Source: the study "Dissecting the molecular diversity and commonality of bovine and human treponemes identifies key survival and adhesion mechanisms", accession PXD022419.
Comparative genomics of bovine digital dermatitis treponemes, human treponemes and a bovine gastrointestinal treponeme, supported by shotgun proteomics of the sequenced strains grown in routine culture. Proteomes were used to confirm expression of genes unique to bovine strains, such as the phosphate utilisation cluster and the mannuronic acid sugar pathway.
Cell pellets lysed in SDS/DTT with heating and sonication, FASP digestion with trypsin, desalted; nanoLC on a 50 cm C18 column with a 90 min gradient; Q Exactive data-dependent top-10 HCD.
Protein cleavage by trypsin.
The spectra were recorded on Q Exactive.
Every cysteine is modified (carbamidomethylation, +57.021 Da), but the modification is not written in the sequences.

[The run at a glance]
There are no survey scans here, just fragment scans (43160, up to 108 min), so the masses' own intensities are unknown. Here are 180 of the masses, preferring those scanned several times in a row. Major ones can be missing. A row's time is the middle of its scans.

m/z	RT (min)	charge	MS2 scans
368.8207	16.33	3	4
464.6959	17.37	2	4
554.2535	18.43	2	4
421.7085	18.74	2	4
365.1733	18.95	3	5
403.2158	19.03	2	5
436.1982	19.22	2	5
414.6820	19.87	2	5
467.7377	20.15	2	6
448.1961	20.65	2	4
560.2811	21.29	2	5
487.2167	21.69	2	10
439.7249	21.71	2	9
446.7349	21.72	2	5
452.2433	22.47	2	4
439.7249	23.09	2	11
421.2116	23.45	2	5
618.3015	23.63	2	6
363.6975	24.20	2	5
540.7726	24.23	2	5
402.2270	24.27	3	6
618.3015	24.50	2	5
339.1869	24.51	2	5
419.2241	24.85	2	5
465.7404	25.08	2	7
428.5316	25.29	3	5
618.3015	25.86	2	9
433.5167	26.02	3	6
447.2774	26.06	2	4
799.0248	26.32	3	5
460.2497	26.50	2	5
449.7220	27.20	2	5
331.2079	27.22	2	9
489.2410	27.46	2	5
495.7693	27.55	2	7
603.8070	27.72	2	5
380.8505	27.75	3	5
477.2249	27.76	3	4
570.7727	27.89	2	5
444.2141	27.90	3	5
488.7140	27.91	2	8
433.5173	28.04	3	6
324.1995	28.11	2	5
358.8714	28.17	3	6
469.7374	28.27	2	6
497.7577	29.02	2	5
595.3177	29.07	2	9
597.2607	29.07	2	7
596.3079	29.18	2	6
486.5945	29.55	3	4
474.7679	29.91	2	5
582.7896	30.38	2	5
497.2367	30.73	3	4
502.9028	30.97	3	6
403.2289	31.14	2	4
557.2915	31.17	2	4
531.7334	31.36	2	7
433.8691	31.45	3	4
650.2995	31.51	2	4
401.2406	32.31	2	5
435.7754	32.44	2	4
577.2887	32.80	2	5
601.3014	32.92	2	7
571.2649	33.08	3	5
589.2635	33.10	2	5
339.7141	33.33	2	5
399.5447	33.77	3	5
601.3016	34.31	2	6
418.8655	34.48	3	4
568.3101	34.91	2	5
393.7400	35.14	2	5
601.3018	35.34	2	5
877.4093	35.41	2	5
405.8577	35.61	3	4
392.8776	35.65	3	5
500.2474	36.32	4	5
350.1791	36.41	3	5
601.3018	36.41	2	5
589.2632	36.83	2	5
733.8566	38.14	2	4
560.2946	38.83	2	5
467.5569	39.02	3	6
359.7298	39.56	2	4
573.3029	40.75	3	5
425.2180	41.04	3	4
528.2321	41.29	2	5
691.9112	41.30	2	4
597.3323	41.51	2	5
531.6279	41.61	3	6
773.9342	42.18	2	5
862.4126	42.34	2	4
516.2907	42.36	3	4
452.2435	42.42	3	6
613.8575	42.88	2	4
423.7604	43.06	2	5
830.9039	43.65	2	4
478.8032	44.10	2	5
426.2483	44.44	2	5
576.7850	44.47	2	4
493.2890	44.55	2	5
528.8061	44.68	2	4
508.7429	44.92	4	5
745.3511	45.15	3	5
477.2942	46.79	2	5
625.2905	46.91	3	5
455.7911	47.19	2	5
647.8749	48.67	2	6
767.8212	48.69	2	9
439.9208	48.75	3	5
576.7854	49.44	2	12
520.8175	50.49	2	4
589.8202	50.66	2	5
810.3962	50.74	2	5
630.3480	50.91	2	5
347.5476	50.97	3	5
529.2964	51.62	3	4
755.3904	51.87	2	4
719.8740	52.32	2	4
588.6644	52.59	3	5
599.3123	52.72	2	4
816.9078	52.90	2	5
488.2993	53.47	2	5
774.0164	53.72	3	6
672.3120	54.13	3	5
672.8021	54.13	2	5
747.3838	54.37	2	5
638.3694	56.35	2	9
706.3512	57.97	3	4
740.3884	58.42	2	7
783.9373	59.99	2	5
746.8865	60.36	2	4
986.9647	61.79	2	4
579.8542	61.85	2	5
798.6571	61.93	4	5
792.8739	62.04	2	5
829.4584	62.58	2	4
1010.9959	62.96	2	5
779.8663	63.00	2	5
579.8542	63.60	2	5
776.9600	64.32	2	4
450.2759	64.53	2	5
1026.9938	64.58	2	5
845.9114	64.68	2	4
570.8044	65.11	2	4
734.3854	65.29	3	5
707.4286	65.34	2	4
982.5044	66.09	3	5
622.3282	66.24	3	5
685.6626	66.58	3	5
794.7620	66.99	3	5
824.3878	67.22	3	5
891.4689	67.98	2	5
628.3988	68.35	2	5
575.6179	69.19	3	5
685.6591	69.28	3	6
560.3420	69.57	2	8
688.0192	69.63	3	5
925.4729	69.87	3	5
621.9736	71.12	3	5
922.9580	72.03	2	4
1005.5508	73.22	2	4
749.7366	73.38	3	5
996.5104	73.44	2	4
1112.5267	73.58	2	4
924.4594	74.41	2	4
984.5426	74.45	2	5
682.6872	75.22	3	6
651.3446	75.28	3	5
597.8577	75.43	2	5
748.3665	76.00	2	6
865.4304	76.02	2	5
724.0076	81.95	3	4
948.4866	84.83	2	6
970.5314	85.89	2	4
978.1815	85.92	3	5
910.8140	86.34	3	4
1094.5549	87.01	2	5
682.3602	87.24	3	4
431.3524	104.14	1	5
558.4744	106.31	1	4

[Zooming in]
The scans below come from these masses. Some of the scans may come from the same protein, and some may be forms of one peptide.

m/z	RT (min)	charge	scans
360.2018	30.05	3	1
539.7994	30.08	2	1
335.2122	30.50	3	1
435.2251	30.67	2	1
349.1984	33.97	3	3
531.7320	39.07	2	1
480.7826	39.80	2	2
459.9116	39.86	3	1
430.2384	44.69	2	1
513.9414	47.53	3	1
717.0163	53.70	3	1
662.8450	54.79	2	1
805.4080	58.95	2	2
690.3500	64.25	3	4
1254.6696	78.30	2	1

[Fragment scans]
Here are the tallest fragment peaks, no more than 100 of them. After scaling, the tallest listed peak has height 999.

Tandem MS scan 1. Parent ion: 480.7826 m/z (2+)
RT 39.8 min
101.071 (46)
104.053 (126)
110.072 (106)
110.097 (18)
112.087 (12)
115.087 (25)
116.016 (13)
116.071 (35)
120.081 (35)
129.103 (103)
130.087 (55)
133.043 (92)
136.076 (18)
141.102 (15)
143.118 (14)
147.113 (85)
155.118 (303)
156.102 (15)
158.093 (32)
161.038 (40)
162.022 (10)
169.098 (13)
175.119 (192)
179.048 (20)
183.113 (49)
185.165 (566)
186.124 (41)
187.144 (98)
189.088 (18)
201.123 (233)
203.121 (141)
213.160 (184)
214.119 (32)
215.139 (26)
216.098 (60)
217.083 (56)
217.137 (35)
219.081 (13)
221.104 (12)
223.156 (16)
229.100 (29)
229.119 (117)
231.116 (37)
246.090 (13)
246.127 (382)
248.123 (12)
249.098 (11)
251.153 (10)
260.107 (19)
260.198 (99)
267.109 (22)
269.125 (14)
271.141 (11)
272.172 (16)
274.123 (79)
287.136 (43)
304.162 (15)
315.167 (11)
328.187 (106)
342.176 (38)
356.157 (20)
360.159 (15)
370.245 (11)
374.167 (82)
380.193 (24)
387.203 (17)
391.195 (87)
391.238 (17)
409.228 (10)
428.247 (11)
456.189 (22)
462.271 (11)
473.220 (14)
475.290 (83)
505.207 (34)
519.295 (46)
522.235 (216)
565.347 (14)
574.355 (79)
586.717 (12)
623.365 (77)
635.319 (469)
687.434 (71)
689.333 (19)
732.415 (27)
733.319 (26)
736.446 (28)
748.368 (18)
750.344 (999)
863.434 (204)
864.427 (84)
Matched peaks: a2 at 246.127, y1-H2O at 129.103, y2 at 260.198, a1 at 133.043, y1 at 147.113, y4 at 475.290, y5 at 574.355, b2 at 274.123, y6 at 687.434, y1-NH3 at 130.087, imm Q at 101.071, b3 at 387.203, y3-H2O at 370.245
Peptide call: CLLVSQLK
Conf.: firm, 98%
Other contenders: -
Protein: Endonuclease/exonuclease/phosphatase familyprotein (TPE_0469, S5ZSB1, Treponema pedis)
Probably co-isolated: VLDLMSER (2+, m/z 481.75): y1 at 175.119, b2 at 213.160, y2 at 304.162, b3 at 328.187, y3 at 391.195, y4 at 522.235, y5 at 635.319, y6 at 750.344, y7 at 863.434

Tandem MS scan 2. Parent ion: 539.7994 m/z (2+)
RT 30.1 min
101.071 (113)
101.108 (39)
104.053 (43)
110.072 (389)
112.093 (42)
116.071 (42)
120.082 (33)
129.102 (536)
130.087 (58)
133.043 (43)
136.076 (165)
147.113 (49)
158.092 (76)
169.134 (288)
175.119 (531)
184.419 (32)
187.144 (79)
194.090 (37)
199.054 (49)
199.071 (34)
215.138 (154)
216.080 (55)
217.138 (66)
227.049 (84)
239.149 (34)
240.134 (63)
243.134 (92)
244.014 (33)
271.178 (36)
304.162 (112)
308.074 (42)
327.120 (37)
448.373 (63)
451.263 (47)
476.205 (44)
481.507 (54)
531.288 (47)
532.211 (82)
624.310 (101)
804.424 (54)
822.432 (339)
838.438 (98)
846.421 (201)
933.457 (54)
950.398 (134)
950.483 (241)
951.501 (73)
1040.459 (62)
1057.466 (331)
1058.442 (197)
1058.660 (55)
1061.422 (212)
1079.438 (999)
Matched peaks: y1 at 175.119, y6 at 822.432, y7 at 950.483, imm Y at 136.076, imm Q at 101.071, y1-NH3 at 158.092, b2-NH3 at 240.134, y6-H2O at 804.424, y7-NH3 at 933.457, p-NH3 2+ at 531.288, y3 at 451.263, a1 at 101.108, y2-NH3 at 271.178, b2-H2O at 239.149
Peptide call: KQELEYLR
Conf.: good, 95%
Other contenders: -
Protein: Endonuclease/exonuclease/phosphatase familyprotein (TPE_0469, S5ZSB1, Treponema pedis)

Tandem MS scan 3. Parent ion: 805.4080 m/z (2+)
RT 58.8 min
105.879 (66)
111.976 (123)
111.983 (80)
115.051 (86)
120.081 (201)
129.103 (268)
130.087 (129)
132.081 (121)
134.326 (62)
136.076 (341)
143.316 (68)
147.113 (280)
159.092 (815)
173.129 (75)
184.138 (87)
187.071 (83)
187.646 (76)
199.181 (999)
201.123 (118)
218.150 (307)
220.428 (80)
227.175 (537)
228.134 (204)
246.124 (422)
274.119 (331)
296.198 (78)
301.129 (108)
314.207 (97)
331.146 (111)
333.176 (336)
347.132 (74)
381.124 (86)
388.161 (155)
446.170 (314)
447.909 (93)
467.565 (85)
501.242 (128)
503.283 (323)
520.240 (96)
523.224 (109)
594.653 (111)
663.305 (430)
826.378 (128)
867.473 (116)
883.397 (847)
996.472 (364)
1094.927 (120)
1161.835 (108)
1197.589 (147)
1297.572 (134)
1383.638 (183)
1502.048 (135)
Matched peaks: a2 at 199.181, y8 at 883.397, imm W at 159.092, b2 at 227.175, int(SW-CO) at 246.124, imm Y at 136.076, y3 at 333.176, int(SW) at 274.119, y5 at 503.283, int(CGLD) at 446.170, y2 at 218.150, y1 at 147.113, y1-H2O at 129.103, int(NL) at 228.134, y12 at 1383.638, int(SWN) at 388.161, y1-NH3 at 130.087, y7 at 826.378, int(LSWN) at 501.242, y2-NH3 at 201.123, int(CGL) at 331.146, int(WN) at 301.129, b3 at 314.207, int(GYC) at 381.124, int(DA) at 187.071, b3-H2O at 296.198
Peptide call: ILSWNLGYCGLDAK
Conf.: firm, 99%
Other contenders: -
Protein: Endonuclease/exonuclease/phosphatase familyprotein (TPE_0469, S5ZSB1, Treponema pedis)

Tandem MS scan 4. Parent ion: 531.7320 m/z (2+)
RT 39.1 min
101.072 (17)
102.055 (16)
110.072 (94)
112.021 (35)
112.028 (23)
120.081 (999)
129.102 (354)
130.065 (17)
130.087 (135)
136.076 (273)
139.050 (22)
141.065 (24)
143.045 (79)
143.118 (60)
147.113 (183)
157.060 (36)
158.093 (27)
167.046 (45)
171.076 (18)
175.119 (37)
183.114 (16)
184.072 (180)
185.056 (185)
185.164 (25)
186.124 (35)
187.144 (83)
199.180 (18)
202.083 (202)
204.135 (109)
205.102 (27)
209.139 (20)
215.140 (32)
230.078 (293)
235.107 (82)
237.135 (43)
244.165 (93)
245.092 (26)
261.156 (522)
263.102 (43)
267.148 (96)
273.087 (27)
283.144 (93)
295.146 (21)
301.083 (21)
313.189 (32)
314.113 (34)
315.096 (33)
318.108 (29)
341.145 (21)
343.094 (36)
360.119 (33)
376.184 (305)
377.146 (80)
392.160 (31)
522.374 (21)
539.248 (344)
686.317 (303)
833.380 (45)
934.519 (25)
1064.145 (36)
Matched peaks: imm F at 120.081, y3 at 261.156, y1-H2O at 129.102, y5 at 539.248, y4 at 376.184, y6 at 686.317, b2 at 230.078, imm Y at 136.076, a2 at 202.083, y1 at 147.113, y1-NH3 at 130.087, y2 at 204.135, int(FF-CO) at 267.148, int(DF-CO) at 235.107, b3 at 377.146, y7 at 833.380, int(DF) at 263.102, y2-H2O at 186.124, b3-NH3 at 360.119, int(FF) at 295.146
Peptide call: NDFFYDGGK
Conf.: firm, 99%
Other contenders: -
Protein: Endonuclease/exonuclease/phosphatase familyprotein (TPE_0469, S5ZSB1, Treponema pedis)

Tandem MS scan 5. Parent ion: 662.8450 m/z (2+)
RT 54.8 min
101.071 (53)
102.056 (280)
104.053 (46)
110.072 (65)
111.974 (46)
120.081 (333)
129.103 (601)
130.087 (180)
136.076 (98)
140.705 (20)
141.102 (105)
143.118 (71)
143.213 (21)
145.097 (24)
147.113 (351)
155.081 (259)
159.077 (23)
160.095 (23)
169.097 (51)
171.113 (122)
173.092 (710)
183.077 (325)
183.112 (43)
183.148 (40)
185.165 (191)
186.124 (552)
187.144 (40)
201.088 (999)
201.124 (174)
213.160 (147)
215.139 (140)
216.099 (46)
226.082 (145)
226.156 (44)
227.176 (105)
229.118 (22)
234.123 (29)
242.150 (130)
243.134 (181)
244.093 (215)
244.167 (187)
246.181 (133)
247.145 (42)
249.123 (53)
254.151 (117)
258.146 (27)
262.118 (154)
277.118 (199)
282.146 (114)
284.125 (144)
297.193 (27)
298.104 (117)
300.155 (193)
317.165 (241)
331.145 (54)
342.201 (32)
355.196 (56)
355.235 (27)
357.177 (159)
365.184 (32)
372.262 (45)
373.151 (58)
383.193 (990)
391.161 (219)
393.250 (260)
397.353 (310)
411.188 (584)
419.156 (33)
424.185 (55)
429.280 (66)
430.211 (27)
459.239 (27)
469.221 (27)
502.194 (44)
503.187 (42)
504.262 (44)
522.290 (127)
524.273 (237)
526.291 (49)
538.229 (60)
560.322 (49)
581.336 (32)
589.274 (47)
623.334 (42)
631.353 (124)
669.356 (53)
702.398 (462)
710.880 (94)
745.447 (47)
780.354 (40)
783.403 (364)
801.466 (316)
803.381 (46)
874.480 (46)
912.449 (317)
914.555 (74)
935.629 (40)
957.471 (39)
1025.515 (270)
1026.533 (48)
Matched peaks: b2 at 201.088, y6-H2O 2+ at 383.193, a2 at 173.092, y1-H2O at 129.103, y6 at 783.403, y1 at 147.113, imm F at 120.081, b2-H2O at 183.077, y7 at 912.449, a1 at 102.056, y8 at 1025.515, y3 at 393.250, b5-H2O at 524.273, int(ENF) at 391.161, int(EN) at 244.093, int(FE) at 277.118, b3 at 300.155, int(VL-CO) at 185.165, int(LE) at 243.134, y1-NH3 at 130.087, int(LEN) at 357.177, int(NF) at 262.118, int(VL) at 213.160, int(EN-H2O) at 226.082, int(LE-CO) at 215.139, y2 at 246.181, y4 at 522.290, int(AV) at 171.113, b3-H2O at 282.146, int(AV-CO) at 143.118, int(NFEF) at 538.229, int(ENF-H2O) at 373.151, int(FEF) at 424.185, y5 at 669.356, int(FE-CO) at 249.123, b7 at 803.381, int(EN-CO) at 216.099, y8-H2O 2+ at 504.262, int(FV) at 247.145, int(VLE) at 342.201, int(NF-CO) at 234.123
Peptide call: EAVLENFEFVK
Conf.: firm, 99%
Other contenders: -
Protein: Endonuclease/exonuclease/phosphatase familyprotein (TPE_0469, S5ZSB1, Treponema pedis)

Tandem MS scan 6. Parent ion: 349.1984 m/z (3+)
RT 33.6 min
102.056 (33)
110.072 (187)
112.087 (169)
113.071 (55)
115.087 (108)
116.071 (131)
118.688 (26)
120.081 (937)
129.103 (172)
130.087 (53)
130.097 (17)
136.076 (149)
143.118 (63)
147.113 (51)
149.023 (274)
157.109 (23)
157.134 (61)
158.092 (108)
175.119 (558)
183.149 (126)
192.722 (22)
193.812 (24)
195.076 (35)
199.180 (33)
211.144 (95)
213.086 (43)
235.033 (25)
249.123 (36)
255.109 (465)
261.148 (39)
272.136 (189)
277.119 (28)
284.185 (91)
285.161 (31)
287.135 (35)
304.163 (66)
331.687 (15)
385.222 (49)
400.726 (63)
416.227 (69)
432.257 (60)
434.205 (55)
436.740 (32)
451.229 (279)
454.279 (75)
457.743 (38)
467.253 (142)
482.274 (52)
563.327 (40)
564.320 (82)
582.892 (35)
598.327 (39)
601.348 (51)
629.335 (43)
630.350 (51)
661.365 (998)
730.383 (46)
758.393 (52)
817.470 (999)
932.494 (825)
Matched peaks: y6 at 817.470, imm F at 120.081, y1 at 175.119, y3 at 451.229, imm R-NH3 at 112.087, y1-NH3 at 158.092, y4 at 564.320, a4 at 454.279, y2 at 304.163, y6-NH3 2+ at 400.726, y3-NH3 at 434.205, b4 at 482.274, y2-NH3 at 287.135, imm E at 102.056, y1-H2O at 157.109
Peptide call: DLPRIFER
Conf.: good, 90%
Other contenders: -
Protein: histidine kinase (FUT82_10235, A0A0B7GQK7, Treponema phagedenis)

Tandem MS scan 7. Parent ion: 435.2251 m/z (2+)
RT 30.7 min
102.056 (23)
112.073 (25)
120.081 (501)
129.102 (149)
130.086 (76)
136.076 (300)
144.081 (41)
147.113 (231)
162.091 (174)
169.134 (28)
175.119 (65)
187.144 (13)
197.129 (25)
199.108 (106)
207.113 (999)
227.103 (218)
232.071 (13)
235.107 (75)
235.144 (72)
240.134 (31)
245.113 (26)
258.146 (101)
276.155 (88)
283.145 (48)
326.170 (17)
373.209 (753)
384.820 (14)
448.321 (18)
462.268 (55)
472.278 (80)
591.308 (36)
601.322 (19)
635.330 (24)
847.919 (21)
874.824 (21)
Matched peaks: a2 at 207.113, y3 at 373.209, imm F at 120.081, imm Y at 136.076, y1 at 147.113, int(PE) at 227.103, y1-H2O at 129.102, int(PE-CO) at 199.108, y2-H2O at 258.146, y2 at 276.155, y4 at 472.278, y1-NH3 at 130.086, b2 at 235.107, int(VP-CO) at 169.134, int(VP) at 197.129, imm E at 102.056, int(VPE) at 326.170
Peptide call: SFYVPEK
Conf.: firm, 99%
Other contenders: -
Protein: Endonuclease/exonuclease/phosphatase familyprotein (TPE_0469, S5ZSB1, Treponema pedis)

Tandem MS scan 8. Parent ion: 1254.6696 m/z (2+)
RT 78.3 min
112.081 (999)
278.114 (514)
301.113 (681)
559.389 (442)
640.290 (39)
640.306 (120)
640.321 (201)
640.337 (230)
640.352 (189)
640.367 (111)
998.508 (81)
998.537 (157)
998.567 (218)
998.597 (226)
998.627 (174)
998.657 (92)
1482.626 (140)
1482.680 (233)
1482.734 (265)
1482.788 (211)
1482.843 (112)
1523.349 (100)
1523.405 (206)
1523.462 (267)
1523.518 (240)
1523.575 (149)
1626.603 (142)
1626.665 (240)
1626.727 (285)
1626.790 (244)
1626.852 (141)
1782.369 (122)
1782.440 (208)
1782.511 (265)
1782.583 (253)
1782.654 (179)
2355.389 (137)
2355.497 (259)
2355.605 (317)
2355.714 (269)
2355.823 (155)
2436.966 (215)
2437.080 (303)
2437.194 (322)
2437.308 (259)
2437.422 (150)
Matched peaks: b3 at 301.113, y5 at 559.389, y9 at 998.597
Peptide call: GENYTTIIDGFLVSPNVEILSVK
Conf.: tentative, 60%
Other contenders: another sequence or form (tentative, 40%)
Protein: Endonuclease/exonuclease/phosphatase familyprotein (TPE_0469, S5ZSB1, Treponema pedis), if the peptide is right

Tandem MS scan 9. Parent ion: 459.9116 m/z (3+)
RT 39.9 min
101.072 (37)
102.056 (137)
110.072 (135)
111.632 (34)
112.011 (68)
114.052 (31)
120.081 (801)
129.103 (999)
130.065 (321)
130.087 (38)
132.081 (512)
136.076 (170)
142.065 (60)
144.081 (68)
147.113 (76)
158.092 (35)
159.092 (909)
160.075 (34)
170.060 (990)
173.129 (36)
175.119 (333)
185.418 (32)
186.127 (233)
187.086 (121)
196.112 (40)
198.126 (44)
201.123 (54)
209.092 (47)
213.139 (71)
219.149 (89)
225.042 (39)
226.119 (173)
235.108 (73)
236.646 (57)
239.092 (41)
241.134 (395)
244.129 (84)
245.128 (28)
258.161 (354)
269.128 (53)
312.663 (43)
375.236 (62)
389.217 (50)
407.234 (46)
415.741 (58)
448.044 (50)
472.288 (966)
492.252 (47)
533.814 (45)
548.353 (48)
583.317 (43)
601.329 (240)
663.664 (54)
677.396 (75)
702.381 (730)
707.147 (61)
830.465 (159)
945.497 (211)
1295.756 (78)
Matched peaks: y4 at 472.288, imm W at 159.092, imm F at 120.081, y6 at 702.381, a2 at 258.161, y1 at 175.119, y5 at 601.329, y8 at 945.497, y7 at 830.465, imm E at 102.056, int(DK) at 244.129, y3 at 375.236, y7 2+ at 415.741, y4 2+ at 236.646, int(TV) at 201.123, y7-NH3 2+ at 407.234, y5-H2O at 583.317, int(TV-CO) at 173.129, y1-NH3 at 158.092
Peptide call: WVFDKTEPTVR
Conf.: firm, 99%
Other contenders: -
Protein: Endonuclease/exonuclease/phosphatase familyprotein (TPE_0469, S5ZSB1, Treponema pedis)

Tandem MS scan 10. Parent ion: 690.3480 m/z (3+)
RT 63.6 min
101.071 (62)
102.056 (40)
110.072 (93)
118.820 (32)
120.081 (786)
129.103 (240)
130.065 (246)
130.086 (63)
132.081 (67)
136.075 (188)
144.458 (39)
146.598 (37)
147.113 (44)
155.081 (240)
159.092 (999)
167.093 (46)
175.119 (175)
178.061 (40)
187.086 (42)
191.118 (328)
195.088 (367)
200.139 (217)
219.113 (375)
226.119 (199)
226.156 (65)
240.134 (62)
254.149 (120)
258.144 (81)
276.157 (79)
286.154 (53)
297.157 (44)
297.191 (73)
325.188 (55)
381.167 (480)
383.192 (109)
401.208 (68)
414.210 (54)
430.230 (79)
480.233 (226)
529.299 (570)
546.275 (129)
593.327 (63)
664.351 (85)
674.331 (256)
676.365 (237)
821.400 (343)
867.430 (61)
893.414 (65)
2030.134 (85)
Matched peaks: imm W at 159.092, imm F at 120.081, y5 at 529.299, b3 at 381.167, b2 at 195.088, int(PG) at 155.081, y1-H2O at 129.103, y6 at 676.365, b4 at 480.233, int(PGV) at 254.149, int(PGVE) at 383.192, imm H at 110.072, b6 at 664.351, y2-H2O at 258.144, y8-NH3 2+ at 430.230, y2 at 276.157, b9 at 893.414, b5 at 593.327, y1-NH3 at 130.086, int(WV) at 286.154, a2 at 167.093, y1 at 147.113, b5 2+ at 297.157, imm E at 102.056
Peptide call: GHWVIAGGDWNSLFPGVEK
Conf.: firm, 99%
Other contenders: -
Protein: Endonuclease/exonuclease/phosphatase familyprotein (TPE_0469, S5ZSB1, Treponema pedis)

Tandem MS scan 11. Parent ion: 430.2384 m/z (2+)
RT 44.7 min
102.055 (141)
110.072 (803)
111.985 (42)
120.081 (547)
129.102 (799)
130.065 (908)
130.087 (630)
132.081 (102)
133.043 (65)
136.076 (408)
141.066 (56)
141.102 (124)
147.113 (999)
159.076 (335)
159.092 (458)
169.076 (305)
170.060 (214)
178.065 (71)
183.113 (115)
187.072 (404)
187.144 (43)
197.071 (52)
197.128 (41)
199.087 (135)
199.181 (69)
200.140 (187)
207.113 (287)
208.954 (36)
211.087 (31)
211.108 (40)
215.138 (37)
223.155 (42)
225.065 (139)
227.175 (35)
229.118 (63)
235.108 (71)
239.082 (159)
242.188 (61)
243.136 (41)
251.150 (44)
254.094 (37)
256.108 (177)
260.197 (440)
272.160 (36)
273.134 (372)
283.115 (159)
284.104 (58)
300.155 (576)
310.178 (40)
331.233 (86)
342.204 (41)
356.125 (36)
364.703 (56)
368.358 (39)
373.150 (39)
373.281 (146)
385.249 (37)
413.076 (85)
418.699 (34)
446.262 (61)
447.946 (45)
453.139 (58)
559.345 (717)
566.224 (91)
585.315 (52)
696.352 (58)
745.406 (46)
Matched peaks: none made
Peptide call: no peptide assigned

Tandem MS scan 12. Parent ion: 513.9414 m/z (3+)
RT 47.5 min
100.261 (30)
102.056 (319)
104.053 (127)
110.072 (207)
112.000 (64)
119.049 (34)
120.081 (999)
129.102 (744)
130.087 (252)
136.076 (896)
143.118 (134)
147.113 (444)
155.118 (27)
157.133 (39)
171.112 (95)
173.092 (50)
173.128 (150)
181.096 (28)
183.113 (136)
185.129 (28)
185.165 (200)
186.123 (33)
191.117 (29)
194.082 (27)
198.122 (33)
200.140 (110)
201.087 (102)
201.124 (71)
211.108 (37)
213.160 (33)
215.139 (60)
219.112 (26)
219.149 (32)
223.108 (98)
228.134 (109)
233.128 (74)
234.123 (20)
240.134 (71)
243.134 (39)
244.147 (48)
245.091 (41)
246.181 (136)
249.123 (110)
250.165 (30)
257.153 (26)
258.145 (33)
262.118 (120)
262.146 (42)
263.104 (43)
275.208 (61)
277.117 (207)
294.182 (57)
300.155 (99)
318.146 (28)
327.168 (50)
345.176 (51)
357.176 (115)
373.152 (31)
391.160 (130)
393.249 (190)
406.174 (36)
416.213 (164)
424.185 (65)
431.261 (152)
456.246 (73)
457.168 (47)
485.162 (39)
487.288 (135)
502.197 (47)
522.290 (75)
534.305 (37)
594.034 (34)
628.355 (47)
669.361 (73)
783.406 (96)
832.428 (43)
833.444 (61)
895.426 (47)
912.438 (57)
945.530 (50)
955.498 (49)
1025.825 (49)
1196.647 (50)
Against scan 5, this peptide measures about 215.13 Da heavier. Shared peaks include scan 5's y1, y2, y3, y4, y5, y6 and y7. Moved by the same mass: that scan's b2 to 416.213 (b4 here).
Matched peaks: imm F at 120.081, y1-H2O at 129.102, y1 at 147.113, imm E at 102.056, y1-NH3 at 130.087, y3 at 393.249, b4 at 416.213, y2 at 246.181, int(ENF) at 391.160, int(LEN) at 357.176, int(EAV) at 300.155, y6 at 783.406, y4 at 522.290, int(VLEN) at 456.246, y5 at 669.361, int(FEF) at 424.185, y7 at 912.438, b3 at 345.176, b3 2+ at 173.092, b3-H2O at 327.168, y7-NH3 at 895.426, b6 at 628.355, int(FEF-H2O) at 406.174, b2-H2O at 198.122, b5 2+ at 258.145, int(ENF-H2O) at 373.152
Peptide call: SKEAVLENFEFVK
Conf.: firm, 99%
Other contenders: -
Protein: Endonuclease/exonuclease/phosphatase familyprotein (TPE_0469, S5ZSB1, Treponema pedis)

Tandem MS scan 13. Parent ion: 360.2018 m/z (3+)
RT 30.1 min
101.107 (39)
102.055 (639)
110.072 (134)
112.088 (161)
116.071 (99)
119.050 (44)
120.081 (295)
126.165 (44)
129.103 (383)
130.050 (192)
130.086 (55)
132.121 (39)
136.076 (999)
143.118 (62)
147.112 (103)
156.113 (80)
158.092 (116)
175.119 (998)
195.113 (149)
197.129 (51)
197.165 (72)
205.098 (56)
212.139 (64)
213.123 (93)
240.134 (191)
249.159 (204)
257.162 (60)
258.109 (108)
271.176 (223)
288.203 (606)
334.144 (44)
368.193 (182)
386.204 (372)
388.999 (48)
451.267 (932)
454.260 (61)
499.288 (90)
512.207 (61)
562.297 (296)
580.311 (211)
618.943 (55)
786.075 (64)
Matched peaks: imm Y at 136.076, y1 at 175.119, y3 at 451.267, imm E at 102.055, y2 at 288.203, b3 at 386.204, y4-H2O at 562.297, b2-H2O 2+ at 120.081, y2-NH3 at 271.176, y4 at 580.311, b2-NH3 at 240.134, b3-H2O at 368.193, imm R-NH3 at 112.088, y1-NH3 at 158.092, int(QE) at 258.109, b4 at 499.288, b2 at 257.162, a1 at 101.107
Peptide call: KQELEYLR
Conf.: firm, 99%
Other contenders: -
Protein: Endonuclease/exonuclease/phosphatase familyprotein (TPE_0469, S5ZSB1, Treponema pedis)

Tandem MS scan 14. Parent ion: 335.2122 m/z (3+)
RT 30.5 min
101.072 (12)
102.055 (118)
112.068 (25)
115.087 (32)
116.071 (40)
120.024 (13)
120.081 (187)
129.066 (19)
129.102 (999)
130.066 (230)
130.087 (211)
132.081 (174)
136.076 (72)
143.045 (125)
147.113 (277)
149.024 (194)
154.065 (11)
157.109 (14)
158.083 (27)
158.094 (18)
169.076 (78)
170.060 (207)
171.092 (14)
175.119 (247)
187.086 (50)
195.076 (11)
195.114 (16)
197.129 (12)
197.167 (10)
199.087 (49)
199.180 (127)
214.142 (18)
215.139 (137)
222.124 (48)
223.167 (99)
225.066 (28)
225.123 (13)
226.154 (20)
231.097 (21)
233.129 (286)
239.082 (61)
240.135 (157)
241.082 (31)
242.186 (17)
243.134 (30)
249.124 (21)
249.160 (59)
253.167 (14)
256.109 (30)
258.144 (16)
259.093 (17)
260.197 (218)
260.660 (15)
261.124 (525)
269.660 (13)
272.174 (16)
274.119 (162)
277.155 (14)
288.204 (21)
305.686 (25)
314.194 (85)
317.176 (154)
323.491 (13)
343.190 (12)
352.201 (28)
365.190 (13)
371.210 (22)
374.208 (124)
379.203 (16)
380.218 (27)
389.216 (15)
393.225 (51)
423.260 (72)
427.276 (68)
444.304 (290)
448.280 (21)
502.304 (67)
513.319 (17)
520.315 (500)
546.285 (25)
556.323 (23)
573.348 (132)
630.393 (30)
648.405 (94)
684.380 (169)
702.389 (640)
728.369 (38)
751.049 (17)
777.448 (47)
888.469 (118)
Matched peaks: y1-H2O at 129.102, y4 at 520.315, y1 at 147.113, y2 at 260.197, y1-NH3 at 130.087, a2 at 199.180, imm E at 102.055, y5 at 648.405, y3 at 423.260, imm Y at 136.076, y4-H2O at 502.304, y6 at 777.448, y2-H2O at 242.186, y4 2+ at 260.660
Peptide call: LLEKPYIK
Conf.: firm, 99%
Other contenders: -
Protein: Endonuclease/exonuclease/phosphatase familyprotein (TPE_0469, S5ZSB1, Treponema pedis)

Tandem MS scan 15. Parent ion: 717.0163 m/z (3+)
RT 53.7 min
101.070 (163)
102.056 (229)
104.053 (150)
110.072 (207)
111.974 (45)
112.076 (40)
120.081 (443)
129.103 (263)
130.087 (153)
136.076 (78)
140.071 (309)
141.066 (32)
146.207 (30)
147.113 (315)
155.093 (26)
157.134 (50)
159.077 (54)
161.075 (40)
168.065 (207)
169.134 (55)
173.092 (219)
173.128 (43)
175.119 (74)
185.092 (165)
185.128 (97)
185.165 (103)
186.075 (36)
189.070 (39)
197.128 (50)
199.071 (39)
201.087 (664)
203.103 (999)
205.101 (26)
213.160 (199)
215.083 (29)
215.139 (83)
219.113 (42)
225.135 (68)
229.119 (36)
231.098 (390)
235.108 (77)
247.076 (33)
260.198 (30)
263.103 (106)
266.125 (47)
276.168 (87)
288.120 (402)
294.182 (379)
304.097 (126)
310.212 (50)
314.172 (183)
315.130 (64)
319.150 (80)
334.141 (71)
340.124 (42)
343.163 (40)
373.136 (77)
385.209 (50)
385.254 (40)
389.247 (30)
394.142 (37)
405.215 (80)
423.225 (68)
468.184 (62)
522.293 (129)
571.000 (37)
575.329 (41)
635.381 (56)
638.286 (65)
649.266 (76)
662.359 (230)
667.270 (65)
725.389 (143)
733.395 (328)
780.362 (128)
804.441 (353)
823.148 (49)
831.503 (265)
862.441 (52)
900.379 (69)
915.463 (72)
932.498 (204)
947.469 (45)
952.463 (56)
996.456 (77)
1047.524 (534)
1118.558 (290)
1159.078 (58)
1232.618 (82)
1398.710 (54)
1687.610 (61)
Matched peaks: a2 at 203.103, imm F at 120.081, b3 at 288.120, b2 at 231.098, y2 at 294.182, y1 at 147.113, y7 at 831.503, y1-H2O at 129.103, imm E at 102.056, imm H at 110.072, imm Q at 101.070, y1-NH3 at 130.087, imm M at 104.053, y4 at 522.293, int(GMD) at 304.097, y3-H2O at 405.215, int(DFA) at 334.141, y3 at 423.225, int(SDHQ) at 468.184, y5 at 635.381, int(PVI) at 310.212, int(SDH) at 340.124, int(MDF) at 394.142
Peptide call: TEGMDFAVSDHQPVIVEFK
Conf.: good, 90%
Other contenders: -
Protein: Endonuclease/exonuclease/phosphatase familyprotein (TPE_0469, S5ZSB1, Treponema pedis)

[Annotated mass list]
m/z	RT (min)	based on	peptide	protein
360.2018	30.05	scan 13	KQELEYLR	Endonuclease/exonuclease/phosphatase familyprotein (S5ZSB1)
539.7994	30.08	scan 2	KQELEYLR	Endonuclease/exonuclease/phosphatase familyprotein (S5ZSB1)
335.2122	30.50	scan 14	LLEKPYIK	Endonuclease/exonuclease/phosphatase familyprotein (S5ZSB1)
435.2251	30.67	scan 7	SFYVPEK	Endonuclease/exonuclease/phosphatase familyprotein (S5ZSB1)
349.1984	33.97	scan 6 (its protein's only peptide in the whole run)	DLPRIFER	histidine kinase (A0A0B7GQK7) (rests on one peptide)
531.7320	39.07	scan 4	NDFFYDGGK	Endonuclease/exonuclease/phosphatase familyprotein (S5ZSB1)
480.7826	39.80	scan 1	CLLVSQLK	Endonuclease/exonuclease/phosphatase familyprotein (S5ZSB1)
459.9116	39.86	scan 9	WVFDKTEPTVR	Endonuclease/exonuclease/phosphatase familyprotein (S5ZSB1)
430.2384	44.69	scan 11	not assigned	-
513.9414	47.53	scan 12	SKEAVLENFEFVK	Endonuclease/exonuclease/phosphatase familyprotein (S5ZSB1)
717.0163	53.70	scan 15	TEGMDFAVSDHQPVIVEFK	Endonuclease/exonuclease/phosphatase familyprotein (S5ZSB1)
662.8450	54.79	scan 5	EAVLENFEFVK	Endonuclease/exonuclease/phosphatase familyprotein (S5ZSB1)
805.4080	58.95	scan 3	ILSWNLGYCGLDAK	Endonuclease/exonuclease/phosphatase familyprotein (S5ZSB1)
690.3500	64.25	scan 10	GHWVIAGGDWNSLFPGVEK	Endonuclease/exonuclease/phosphatase familyprotein (S5ZSB1)
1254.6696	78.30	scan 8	GENYTTIIDGFLVSPNVEILSVK (uncertain)	Endonuclease/exonuclease/phosphatase familyprotein (S5ZSB1), if the peptide is right

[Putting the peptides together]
- Scans 1, 2, 3, 4, 5, 7, 9, 10, 12, 13, 14 and 15: 11 peptides of Endonuclease/exonuclease/phosphatase familyprotein (TPE_0469, S5ZSB1, Treponema pedis). These scans cover residues 61-83, 89-101, 124-130, 200-207, 233-240, 250-268, 298-316 and 340-358 of its 361 residues. Scan 8 may belong here too.